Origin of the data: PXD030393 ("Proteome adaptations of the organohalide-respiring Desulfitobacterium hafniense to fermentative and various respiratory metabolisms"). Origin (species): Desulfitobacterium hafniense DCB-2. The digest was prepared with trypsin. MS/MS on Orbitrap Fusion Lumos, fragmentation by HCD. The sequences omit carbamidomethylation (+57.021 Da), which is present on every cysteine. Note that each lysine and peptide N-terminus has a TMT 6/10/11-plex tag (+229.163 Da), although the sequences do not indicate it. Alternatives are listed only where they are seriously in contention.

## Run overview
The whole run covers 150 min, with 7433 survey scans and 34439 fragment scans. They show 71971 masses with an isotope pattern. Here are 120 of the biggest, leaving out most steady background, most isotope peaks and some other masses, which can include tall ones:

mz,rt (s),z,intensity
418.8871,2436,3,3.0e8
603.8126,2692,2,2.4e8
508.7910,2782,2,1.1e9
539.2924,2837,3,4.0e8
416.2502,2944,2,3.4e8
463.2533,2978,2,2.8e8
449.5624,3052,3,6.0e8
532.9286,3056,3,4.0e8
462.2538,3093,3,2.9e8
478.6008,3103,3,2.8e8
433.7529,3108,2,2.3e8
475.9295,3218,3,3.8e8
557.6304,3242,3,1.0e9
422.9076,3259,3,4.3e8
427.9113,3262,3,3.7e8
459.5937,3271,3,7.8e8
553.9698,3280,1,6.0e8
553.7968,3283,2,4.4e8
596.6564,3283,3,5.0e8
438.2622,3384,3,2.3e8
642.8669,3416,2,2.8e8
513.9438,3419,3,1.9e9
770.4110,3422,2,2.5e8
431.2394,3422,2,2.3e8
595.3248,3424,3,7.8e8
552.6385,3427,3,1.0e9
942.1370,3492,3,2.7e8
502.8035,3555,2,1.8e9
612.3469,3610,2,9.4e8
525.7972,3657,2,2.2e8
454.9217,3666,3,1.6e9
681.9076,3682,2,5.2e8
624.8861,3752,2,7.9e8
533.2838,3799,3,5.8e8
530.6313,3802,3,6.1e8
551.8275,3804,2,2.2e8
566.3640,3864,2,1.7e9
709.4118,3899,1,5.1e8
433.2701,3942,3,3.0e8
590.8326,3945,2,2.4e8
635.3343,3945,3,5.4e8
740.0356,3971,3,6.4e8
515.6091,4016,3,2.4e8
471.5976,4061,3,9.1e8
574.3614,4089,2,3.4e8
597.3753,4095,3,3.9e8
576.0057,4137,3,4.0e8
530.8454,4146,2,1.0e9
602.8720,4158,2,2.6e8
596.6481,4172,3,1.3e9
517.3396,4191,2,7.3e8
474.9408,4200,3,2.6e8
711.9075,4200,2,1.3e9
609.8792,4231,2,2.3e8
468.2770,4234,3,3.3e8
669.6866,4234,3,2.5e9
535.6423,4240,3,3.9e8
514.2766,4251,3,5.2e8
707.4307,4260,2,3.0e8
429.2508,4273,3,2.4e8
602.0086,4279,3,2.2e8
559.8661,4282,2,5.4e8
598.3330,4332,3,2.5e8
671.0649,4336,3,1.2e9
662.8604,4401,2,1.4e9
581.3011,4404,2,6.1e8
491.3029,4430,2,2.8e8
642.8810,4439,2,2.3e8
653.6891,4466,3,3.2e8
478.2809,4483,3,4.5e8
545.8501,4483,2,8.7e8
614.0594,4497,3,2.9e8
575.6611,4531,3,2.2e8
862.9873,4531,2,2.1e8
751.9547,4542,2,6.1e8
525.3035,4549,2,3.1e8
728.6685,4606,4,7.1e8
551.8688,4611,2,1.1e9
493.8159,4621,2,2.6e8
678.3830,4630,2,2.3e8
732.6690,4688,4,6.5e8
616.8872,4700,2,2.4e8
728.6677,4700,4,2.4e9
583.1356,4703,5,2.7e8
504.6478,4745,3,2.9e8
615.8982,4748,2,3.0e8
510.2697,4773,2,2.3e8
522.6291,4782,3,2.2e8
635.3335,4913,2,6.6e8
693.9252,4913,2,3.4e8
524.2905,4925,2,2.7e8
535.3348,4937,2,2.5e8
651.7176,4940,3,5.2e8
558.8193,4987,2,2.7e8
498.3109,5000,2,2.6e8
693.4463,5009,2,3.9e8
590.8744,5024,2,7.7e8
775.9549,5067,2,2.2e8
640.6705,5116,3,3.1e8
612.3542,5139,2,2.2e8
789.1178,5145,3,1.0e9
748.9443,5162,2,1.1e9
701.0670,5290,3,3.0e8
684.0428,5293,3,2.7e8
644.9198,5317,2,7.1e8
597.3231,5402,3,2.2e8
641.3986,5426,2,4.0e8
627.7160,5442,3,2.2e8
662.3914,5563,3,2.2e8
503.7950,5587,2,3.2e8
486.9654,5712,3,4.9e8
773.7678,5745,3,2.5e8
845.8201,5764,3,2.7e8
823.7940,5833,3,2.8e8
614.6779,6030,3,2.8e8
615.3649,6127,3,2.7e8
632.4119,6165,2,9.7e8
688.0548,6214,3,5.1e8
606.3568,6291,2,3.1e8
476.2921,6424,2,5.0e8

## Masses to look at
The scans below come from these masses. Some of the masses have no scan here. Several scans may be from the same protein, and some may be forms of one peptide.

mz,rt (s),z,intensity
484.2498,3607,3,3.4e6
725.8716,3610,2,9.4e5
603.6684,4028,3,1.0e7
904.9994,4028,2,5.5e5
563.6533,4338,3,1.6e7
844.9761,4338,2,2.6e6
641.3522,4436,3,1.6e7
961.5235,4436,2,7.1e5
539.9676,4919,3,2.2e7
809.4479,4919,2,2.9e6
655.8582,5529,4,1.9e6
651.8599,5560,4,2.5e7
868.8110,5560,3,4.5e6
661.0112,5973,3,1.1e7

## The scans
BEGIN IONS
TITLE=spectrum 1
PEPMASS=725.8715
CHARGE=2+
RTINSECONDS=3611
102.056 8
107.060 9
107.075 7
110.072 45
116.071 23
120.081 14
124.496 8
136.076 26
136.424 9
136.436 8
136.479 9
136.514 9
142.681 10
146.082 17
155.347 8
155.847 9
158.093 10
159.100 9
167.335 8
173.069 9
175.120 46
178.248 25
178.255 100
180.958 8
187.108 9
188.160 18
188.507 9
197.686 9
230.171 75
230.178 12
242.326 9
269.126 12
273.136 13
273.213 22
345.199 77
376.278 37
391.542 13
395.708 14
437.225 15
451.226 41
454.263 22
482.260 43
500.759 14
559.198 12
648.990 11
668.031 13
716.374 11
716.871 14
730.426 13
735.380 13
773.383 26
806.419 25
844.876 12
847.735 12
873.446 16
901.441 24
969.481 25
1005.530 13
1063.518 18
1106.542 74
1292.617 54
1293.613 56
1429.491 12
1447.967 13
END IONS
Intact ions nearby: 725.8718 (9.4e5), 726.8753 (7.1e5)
Fragment ions:
- y1 +R, 175.120
- y6, 735.380
- y7 +A, 806.419
- y8 +Y, 969.481
- y9 +H, 1106.542
- b1 +D, 345.199
- b2 +H, 482.260
- b5 +YAG, 773.383
- b6 +Q, 901.441
- b7 2+ +V, 500.759
- y1-NH3, 158.093
- a2, 454.263
- a6, 873.446
- parent-H2O 2+, 716.871
- immonium E, 102.056
- immonium H, 110.072
- immonium F, 120.081
- immonium Y, 136.076
- whole tag, 230.171
Best candidate: DHYAGQVFER
Probability: 99%
Competing matches: n/a
Source protein: Bacterioferritin (Dhaf_0056, B8FY20)

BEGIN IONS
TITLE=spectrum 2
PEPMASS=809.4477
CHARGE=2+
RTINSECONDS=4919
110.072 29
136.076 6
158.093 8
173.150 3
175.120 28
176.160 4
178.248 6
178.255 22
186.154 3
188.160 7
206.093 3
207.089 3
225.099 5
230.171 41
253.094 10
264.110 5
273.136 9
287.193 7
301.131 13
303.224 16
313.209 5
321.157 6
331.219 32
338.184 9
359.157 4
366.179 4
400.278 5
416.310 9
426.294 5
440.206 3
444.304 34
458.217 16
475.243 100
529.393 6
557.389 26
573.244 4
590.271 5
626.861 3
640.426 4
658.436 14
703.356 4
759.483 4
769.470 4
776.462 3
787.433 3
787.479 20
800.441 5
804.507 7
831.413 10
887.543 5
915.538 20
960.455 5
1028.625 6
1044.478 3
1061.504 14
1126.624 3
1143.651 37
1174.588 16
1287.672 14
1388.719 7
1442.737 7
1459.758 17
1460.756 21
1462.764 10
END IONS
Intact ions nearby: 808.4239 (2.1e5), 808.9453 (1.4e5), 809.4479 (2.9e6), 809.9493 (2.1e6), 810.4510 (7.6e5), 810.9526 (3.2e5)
Fragment ions:
- y1 +R, 175.120
- y2 +Y, 338.184
- y3 +H, 475.243
- y4 +D, 590.271
- y5 +L, 703.356
- y6 +Q, 831.413
- y7 +E, 960.455
- y8 +T, 1061.504
- y9 +L, 1174.588
- y10 +L, 1287.672
- b1 +T, 331.219
- b2 +L, 444.304
- b3 +L, 557.389
- b4 +T, 658.436
- b5 +E, 787.479
- b6 +Q, 915.538
- b7 +L, 1028.625
- b8 +D, 1143.651
- y1-NH3, 158.093
- y2-NH3, 321.157
- y3-NH3, 458.217
- y4-NH3, 573.244
- y8-NH3, 1044.478
- b2-H2O, 426.294
- b4-H2O, 640.426
- b5-H2O, 769.470
- b8-NH3, 1126.624
- a1, 303.224
- a2, 416.310
- a3, 529.393
- a5, 759.483
- a6, 887.543
- parent-H2O 2+, 800.441
- int DH-CO, 225.099
- int DH, 253.094
- int HY-CO, 273.136
- int HY, 301.131
- int TEQ, 359.157
- int LDH, 366.179
- immonium H, 110.072
- immonium Y, 136.076
- whole tag, 230.171
Best candidate: TLLTEQLDHYR
Probability: 99%
Competing matches: n/a
Source protein: Signal transduction histidine kinase regulating citrate/malate metabolism (Dhaf_4335, B8FUS0)

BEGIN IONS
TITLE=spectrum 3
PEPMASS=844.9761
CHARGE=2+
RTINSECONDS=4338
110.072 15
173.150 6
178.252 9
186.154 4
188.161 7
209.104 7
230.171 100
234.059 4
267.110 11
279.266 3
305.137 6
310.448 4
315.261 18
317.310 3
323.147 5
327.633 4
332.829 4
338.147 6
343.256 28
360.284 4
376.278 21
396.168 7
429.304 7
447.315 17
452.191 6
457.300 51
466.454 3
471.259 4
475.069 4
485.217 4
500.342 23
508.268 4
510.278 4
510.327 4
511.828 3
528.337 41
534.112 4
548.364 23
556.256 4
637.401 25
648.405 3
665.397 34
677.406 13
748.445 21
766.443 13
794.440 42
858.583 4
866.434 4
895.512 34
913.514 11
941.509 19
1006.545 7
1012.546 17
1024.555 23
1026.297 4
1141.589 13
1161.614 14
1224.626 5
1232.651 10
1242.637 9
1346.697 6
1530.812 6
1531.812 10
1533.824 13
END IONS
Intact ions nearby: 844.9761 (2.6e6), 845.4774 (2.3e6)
Fragment ions:
- y1 +K, 376.278
- y2 +A, 447.315
- y3 +T, 548.364
- y4 +E, 677.406
- y5 +A, 748.445
- y6 +F, 895.512
- y7 +E, 1024.555
- y8 +H, 1161.614
- y9 +A, 1232.651
- y10 +N, 1346.697
- b1 +L, 343.256
- b2 +N, 457.300
- b3 +A, 528.337
- b4 +H, 665.397
- b5 +E, 794.440
- b6 +F, 941.509
- b6 2+, 471.259
- b7 +A, 1012.546
- b8 +E, 1141.589
- b9 +T, 1242.637
- y7-H2O, 1006.545
- b3-H2O, 510.327
- b9-H2O, 1224.626
- a1, 315.261
- a2, 429.304
- a3, 500.342
- a4, 637.401
- a5, 766.443
- a6, 913.514
- int AH, 209.104
- int HE, 267.110
- int NAH, 323.147
- int AHE, 338.147
- int NAHE, 452.191
- int AHEF, 485.217
- immonium H, 110.072
- whole tag, 230.171
Best candidate: LNAHEFAETAK
Probability: 99%
Competing matches: n/a
Source protein: DNA mismatch repair protein MutL (mutL, B8FWE6)

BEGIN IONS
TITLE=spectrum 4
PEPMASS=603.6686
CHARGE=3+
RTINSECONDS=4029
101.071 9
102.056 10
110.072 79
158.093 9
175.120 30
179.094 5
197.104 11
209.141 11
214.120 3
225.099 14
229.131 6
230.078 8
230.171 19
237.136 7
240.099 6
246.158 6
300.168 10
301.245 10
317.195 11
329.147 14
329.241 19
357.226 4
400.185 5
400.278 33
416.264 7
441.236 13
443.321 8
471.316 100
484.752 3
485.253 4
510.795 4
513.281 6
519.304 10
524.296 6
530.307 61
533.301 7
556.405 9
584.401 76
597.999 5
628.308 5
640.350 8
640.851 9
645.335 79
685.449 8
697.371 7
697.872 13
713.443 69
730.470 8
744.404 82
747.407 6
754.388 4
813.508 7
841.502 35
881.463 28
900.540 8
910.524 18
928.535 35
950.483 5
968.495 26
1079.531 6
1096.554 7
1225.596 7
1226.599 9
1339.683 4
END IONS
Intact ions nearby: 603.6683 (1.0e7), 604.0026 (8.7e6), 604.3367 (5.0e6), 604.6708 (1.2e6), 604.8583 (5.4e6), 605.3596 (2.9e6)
Fragment ions:
- y1 +R, 175.120
- y2 +A, 246.158
- y3 +A, 317.195
- y4 +V, 416.264
- y5 +N, 530.307
- y6 +D, 645.335
- y7 +V, 744.404
- y8 +H, 881.463
- y8 2+, 441.236
- y9 +S, 968.495
- y9 2+, 484.752
- y10 +Q, 1096.554
- y11 +E, 1225.596
- b1 +V, 329.241
- b2 +A, 400.278
- b3 +A, 471.316
- b4 +I, 584.401
- b5 +E, 713.443
- b6 +Q, 841.502
- b7 +S, 928.535
- b8 2+ +H, 533.301
- b10 2+ +VD, 640.350
- b11 2+ +N, 697.371
- y1-NH3, 158.093
- y2-NH3, 229.131
- y3-NH3, 300.168
- y5-NH3, 513.281
- y6-NH3, 628.308
- y9-H2O, 950.483
- y10-NH3, 1079.531
- b7-H2O, 910.524
- b8-H2O 2+, 524.296
- a1, 301.245
- a3, 443.321
- a4, 556.405
- a5, 685.449
- a6, 813.508
- a7, 900.540
- parent-NH3 3+, 597.999
- int SH-CO, 197.104
- int HV-CO, 209.141
- int NV, 214.120
- int SH, 225.099
- int DN, 230.078
- int HV, 237.136
- int VDN, 329.147
- int DNVA, 400.185
- immonium Q, 101.071
- immonium E, 102.056
- immonium H, 110.072
- whole tag, 230.171
- y9 2+ 13C, 485.253
- b10 2+ 13C, 640.851
- y11 13C, 1226.599
Best candidate: VAAIEQSHVDNVAAR
Probability: 99%
Competing matches: n/a
Source protein: Bacterioferritin (Dhaf_0056, B8FY20)

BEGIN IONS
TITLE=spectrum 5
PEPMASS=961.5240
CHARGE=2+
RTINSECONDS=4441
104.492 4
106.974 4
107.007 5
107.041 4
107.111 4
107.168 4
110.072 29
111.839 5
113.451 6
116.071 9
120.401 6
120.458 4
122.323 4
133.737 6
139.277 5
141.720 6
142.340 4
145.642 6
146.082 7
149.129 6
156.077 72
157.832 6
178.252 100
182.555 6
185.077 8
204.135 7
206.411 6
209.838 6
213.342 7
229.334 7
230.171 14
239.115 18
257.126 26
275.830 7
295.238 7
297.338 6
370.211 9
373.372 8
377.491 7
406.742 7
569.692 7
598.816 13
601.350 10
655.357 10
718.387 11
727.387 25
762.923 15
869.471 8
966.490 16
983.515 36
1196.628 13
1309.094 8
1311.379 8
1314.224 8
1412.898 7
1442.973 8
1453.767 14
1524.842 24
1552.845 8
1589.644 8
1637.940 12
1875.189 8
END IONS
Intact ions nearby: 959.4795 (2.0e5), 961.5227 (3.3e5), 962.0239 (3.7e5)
Fragment ions:
- y1 +H, 156.077
- y2 +T, 257.126
- y3 +L, 370.211
- y14 2+, 718.387
- b6, 983.515
- b9 +AAA, 1196.628
- b9 2+, 598.816
- b10 2+ +I, 655.357
- b12 +SG, 1453.767
- b12 2+, 727.387
- b13 +V, 1552.845
- y2-H2O, 239.115
- b6-NH3, 966.490
- a13, 1524.842
- immonium H, 110.072
- whole tag, 230.171
Best candidate: QERPQDAAAISGVLTH
Probability: 99%
Competing matches: n/a
Source protein: RNAP delta factor (Dhaf_4845, B8FZ88)

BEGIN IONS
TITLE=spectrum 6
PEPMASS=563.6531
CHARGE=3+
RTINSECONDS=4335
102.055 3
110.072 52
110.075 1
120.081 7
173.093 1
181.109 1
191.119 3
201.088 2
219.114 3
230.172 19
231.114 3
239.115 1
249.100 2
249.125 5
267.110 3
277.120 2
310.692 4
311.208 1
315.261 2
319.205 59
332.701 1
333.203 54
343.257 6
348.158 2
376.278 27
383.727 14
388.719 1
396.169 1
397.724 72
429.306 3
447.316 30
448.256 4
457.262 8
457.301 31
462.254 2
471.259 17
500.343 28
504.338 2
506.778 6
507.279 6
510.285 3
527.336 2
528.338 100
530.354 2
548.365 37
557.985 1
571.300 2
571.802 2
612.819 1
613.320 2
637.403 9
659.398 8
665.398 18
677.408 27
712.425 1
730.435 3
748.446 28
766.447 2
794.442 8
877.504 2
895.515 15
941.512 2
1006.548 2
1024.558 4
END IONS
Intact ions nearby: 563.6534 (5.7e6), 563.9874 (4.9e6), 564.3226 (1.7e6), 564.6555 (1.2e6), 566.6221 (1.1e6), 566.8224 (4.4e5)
The same neutral mass as scan 3, at another charge and at about the same time. Recurring here: that scan's b6 2+, y1, y2, y3, y4, y5, y6 and y7.
Fragment ions:
- y1 +K, 376.278
- y2 +A, 447.316
- y3 +T, 548.365
- y4 +E, 677.408
- y5 +A, 748.446
- y6 +F, 895.515
- y7 +E, 1024.558
- b1 +L, 343.257
- b2 +N, 457.301
- b3 +A, 528.338
- b4 +H, 665.398
- b4 2+, 333.203
- b5 +E, 794.442
- b5 2+, 397.724
- b6 +F, 941.512
- b6 2+, 471.259
- b7 2+ +A, 506.778
- b8 2+ +E, 571.300
- y3-H2O, 530.354
- y4-H2O, 659.398
- y5-H2O, 730.435
- y6-H2O, 877.504
- y7-H2O, 1006.548
- b5-H2O 2+, 388.719
- b6-H2O 2+, 462.254
- b9-H2O 2+, 612.819
- a1, 315.261
- a2, 429.306
- a3, 500.343
- a4, 637.403
- a5, 766.447
- int TA, 173.093
- int FA-CO, 191.119
- int AE, 201.088
- int FA, 219.114
- int HE-CO, 239.115
- int HE-H2O, 249.100
- int EF-CO, 249.125
- int HE, 267.110
- int EF, 277.120
- int EFA, 348.158
- immonium E, 102.055
- immonium H, 110.072
- immonium F, 120.081
- whole tag, 230.172
- b7 2+ 13C, 507.279
- b8 2+ 13C, 571.802
- b9-H2O 2+ 13C, 613.320
Best candidate: LNAHEFAETAK
Probability: 99%
Competing matches: n/a
Source protein: DNA mismatch repair protein MutL (mutL, B8FWE6)

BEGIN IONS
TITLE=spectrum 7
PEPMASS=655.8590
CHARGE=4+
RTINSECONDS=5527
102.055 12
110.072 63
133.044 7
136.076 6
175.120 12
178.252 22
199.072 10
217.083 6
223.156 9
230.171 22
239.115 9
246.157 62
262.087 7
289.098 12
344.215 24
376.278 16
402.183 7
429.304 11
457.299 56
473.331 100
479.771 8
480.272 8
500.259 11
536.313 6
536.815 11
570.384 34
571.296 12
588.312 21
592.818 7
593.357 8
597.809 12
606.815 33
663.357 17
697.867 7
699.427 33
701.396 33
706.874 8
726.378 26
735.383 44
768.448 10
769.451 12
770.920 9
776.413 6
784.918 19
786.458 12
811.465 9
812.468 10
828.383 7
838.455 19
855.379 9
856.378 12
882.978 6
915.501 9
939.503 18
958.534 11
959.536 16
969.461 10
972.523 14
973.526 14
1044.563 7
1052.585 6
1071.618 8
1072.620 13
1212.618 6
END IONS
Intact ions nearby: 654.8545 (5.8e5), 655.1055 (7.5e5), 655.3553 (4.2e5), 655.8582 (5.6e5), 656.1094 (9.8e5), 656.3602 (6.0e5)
Fragment ions:
- y1 +R, 175.120
- y2 +A, 246.157
- y5 +NLD, 588.312
- y6 +I, 701.396
- y7 +H, 838.455
- y8 +T, 939.503
- y9 +L, 1052.585
- y16 2+, 811.465
- b6 2+, 500.259
- b8 2+ +AA, 571.296
- b9 +A, 1212.618
- b9 2+, 606.815
- b10 2+ +I, 663.357
- b11 2+ +S, 706.874
- b12 2+ +G, 735.383
- b13 2+ +V, 784.918
- b9-H2O 2+, 597.809
- b11-H2O 2+, 697.867
- b12-H2O 2+, 726.378
- b15-H2O 2+, 882.978
- int TH, 239.115
- immonium E, 102.055
- immonium H, 110.072
- whole tag, 230.171
Best candidate: QERP[+15.9949]QDAAAISGVLTHINLDAR
Probability: 65%
Competing matches: n/a
Source protein: RNAP delta factor (Dhaf_4845, B8FZ88), if the peptide is right

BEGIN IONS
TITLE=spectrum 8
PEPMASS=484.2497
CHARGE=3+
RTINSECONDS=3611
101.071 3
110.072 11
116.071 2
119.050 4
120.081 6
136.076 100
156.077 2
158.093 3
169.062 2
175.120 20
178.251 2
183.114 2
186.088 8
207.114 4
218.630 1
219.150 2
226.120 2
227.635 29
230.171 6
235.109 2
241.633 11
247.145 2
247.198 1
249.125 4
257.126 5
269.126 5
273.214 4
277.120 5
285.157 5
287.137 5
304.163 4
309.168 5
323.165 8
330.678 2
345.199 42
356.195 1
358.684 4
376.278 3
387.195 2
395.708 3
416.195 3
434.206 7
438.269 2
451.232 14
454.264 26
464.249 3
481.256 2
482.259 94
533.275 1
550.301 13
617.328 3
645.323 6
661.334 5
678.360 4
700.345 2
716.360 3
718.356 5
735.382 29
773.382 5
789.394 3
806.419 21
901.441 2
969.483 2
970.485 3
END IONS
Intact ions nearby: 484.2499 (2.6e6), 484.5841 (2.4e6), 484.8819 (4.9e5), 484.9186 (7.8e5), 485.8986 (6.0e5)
The same neutral mass as scan 1, in a different charge state and at about the same time. The peaks in common include that scan's b1, b2, b5, b6, y1, y6, y7 and y8.
Fragment ions:
- y1 +R, 175.120
- y2 +E, 304.163
- y3 +F, 451.232
- y3 2+, 226.120
- y4 +V, 550.301
- y5 +Q, 678.360
- y6 +G, 735.382
- y7 +A, 806.419
- y8 +Y, 969.483
- b1 +D, 345.199
- b2 +H, 482.259
- b2 2+, 241.633
- b3 +Y, 645.323
- b3 2+, 323.165
- b4 +A, 716.360
- b4 2+, 358.684
- b5 +G, 773.382
- b5 2+, 387.195
- b6 +Q, 901.441
- y1-NH3, 158.093
- y2-NH3, 287.137
- y3-NH3, 434.206
- y4-NH3, 533.275
- y5-NH3, 661.334
- y5-H2O 2+, 330.678
- y6-NH3, 718.356
- y7-NH3, 789.394
- b2-H2O, 464.249
- a2, 454.264
- a3, 617.328
- int GQ, 186.088
- int YA-CO, 207.114
- int VF-CO, 219.150
- int YA, 235.109
- int VF, 247.145
- int FE-CO, 249.125
- int AGQ, 257.126
- int FE, 277.120
- int GQV, 285.157
- int AGQV, 356.195
- immonium Q, 101.071
- immonium H, 110.072
- immonium F, 120.081
- immonium Y, 136.076
- whole tag, 230.171
- y8 13C, 970.485
Best candidate: DHYAGQVFER
Probability: 99%
Competing matches: n/a
Source protein: Bacterioferritin (Dhaf_0056, B8FY20)

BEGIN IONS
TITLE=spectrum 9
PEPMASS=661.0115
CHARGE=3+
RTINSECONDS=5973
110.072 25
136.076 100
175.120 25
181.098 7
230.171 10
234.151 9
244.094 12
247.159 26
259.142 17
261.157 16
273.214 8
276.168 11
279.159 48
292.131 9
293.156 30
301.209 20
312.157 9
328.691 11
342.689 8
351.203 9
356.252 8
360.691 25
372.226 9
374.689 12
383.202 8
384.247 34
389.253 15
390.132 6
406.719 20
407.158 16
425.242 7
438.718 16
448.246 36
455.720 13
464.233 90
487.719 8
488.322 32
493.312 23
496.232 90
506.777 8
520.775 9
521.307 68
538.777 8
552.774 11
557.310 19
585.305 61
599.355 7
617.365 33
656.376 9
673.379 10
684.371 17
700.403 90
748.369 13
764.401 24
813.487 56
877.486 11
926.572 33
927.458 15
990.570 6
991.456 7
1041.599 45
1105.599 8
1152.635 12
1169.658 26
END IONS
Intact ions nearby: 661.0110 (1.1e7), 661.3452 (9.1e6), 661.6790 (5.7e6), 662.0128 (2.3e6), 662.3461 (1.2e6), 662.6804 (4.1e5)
Fragment ions:
- y1 +R, 175.120
- y2 +T, 276.168
- y3 +L, 389.253
- y4 +V, 488.322
- y5 +E, 617.365
- y6 +M[+15.9949], 764.401
- y7 +I, 877.486
- y8 +L, 990.570
- y9 +D, 1105.599
- b1 +A, 301.209
- b2 +M[+15.9949], 448.246
- b3 +H, 585.305
- b3 2+, 293.156
- b4 +Y, 748.369
- b4 2+, 374.689
- b5 2+ +Q, 438.718
- b6 +D, 991.456
- b6 2+, 496.232
- b7 2+ +L, 552.774
- y2-NH3, 259.142
- y3-NH3, 372.226
- y5-H2O, 599.355
- y6-CH4SO, 700.403
- y7-CH4SO, 813.487
- y8-CH4SO, 926.572
- y9-CH4SO, 1041.599
- y10-CH4SO, 1169.658
- b2-CH4SO, 384.247
- b3-CH4SO, 521.307
- b4-CH4SO, 684.371
- b6-CH4SO, 927.458
- b6-NH3 2+, 487.719
- a1, 273.214
- a3, 557.310
- int QD, 244.094
- int YQ, 292.131
- int YQD, 407.158
- immonium H, 110.072
- immonium Y, 136.076
- whole tag, 230.171
Best candidate: AM[+15.9949]HYQDLIM[+15.9949]EVLTR
Probability: 99%
Competing matches: n/a
Source protein: RNAP delta factor (Dhaf_4845, B8FZ88)

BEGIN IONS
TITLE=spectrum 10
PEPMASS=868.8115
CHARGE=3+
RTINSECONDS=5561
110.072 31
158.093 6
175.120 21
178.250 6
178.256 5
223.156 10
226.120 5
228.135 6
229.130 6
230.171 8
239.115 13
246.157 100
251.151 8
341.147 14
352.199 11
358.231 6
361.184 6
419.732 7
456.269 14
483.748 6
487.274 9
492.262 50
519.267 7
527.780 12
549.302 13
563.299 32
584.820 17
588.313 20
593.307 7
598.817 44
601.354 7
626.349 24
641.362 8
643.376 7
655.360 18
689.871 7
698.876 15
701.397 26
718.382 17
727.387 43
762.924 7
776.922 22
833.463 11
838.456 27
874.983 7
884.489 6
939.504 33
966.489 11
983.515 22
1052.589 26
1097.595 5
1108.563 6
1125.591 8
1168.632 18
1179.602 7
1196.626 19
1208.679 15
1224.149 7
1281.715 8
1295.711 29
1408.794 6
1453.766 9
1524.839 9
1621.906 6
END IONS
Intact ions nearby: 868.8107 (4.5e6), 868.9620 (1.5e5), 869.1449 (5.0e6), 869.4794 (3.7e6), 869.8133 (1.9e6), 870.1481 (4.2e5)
Compared with scan 5, the neutral mass is about 682.38 Da heavier. Shared peaks include scan 5's b6, b9, b9 2+, b10 2+, b12 and b12 2+. Shifted by that mass: that scan's y1 to 838.456 (y7 here), y2 to 939.504 (y8 here), y3 to 1052.589 (y9 here).
Fragment ions:
- y1 +R, 175.120
- y2 +A, 246.157
- y3 +D, 361.184
- y5 +NL, 588.313
- y6 +I, 701.397
- y7 +H, 838.456
- y7 2+, 419.732
- y8 +T, 939.504
- y9 +L, 1052.589
- y11 +GV, 1208.679
- y12 +S, 1295.711
- y13 +I, 1408.794
- y16 +AAA, 1621.906
- b1 +Q, 358.231
- b2 +E, 487.274
- b3 +R, 643.376
- b6 +PQD, 983.515
- b6 2+, 492.262
- b7 2+ +A, 527.780
- b8 +A, 1125.591
- b8 2+, 563.299
- b9 +A, 1196.626
- b9 2+, 598.817
- b10 2+ +I, 655.360
- b11 2+ +S, 698.876
- b12 +G, 1453.766
- b12 2+, 727.387
- b13 2+ +V, 776.922
- b14 2+ +L, 833.463
- y1-NH3, 158.093
- y2-NH3, 229.130
- b3-NH3, 626.349
- b6-NH3, 966.489
- b6-NH3 2+, 483.748
- b7-NH3 2+, 519.267
- b8-NH3, 1108.563
- b9-NH3, 1179.602
- b11-H2O 2+, 689.871
- b12-H2O 2+, 718.382
- b15-H2O 2+, 874.983
- a8, 1097.595
- a9, 1168.632
- int HI-CO, 223.156
- int PQ, 226.120
- int IN, 228.135
- int TH, 239.115
- int HI, 251.151
- int PQD, 341.147
- int LTH, 352.199
- immonium H, 110.072
- whole tag, 230.171
Best candidate: QERPQDAAAISGVLTHINLDAR
Probability: 99%
Competing matches: n/a
Source protein: RNAP delta factor (Dhaf_4845, B8FZ88)

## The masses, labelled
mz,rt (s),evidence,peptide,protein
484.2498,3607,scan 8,DHYAGQVFER,Bacterioferritin (B8FY20)
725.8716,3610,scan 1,DHYAGQVFER,Bacterioferritin (B8FY20)
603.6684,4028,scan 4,VAAIEQSHVDNVAAR,Bacterioferritin (B8FY20)
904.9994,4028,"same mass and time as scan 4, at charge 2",VAAIEQSHVDNVAAR,Bacterioferritin (B8FY20)
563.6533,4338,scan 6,LNAHEFAETAK,mutL
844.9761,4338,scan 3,LNAHEFAETAK,mutL
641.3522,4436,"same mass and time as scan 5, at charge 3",QERPQDAAAISGVLTH,RNAP delta factor (B8FZ88)
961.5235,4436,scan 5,QERPQDAAAISGVLTH,RNAP delta factor (B8FZ88)
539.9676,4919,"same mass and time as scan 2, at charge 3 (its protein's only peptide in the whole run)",TLLTEQLDHYR,Signal transduction histidine kinase regulating citrate/malate metabolism (B8FUS0) (rests on one peptide)
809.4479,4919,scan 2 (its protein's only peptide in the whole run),TLLTEQLDHYR,Signal transduction histidine kinase regulating citrate/malate metabolism (B8FUS0) (rests on one peptide)
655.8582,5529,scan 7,QERP[+15.9949]QDAAAISGVLTHINLDAR (uncertain),"RNAP delta factor (B8FZ88), if the peptide is right"
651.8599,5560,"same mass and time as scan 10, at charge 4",QERPQDAAAISGVLTHINLDAR,RNAP delta factor (B8FZ88)
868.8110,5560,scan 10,QERPQDAAAISGVLTHINLDAR,RNAP delta factor (B8FZ88)
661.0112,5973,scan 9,AM[+15.9949]HYQDLIM[+15.9949]EVLTR,RNAP delta factor (B8FZ88)

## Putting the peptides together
- Scans 1, 4 and 8: 2 peptides of Bacterioferritin (Dhaf_0056, B8FY20). These scans cover residues 33-57 of its 158 residues.
- Scans 5, 9 and 10: 3 peptides of RNAP delta factor (Dhaf_4845, B8FZ88). These scans cover residues 33-68 of its 145 residues. Scan 7 may belong here too.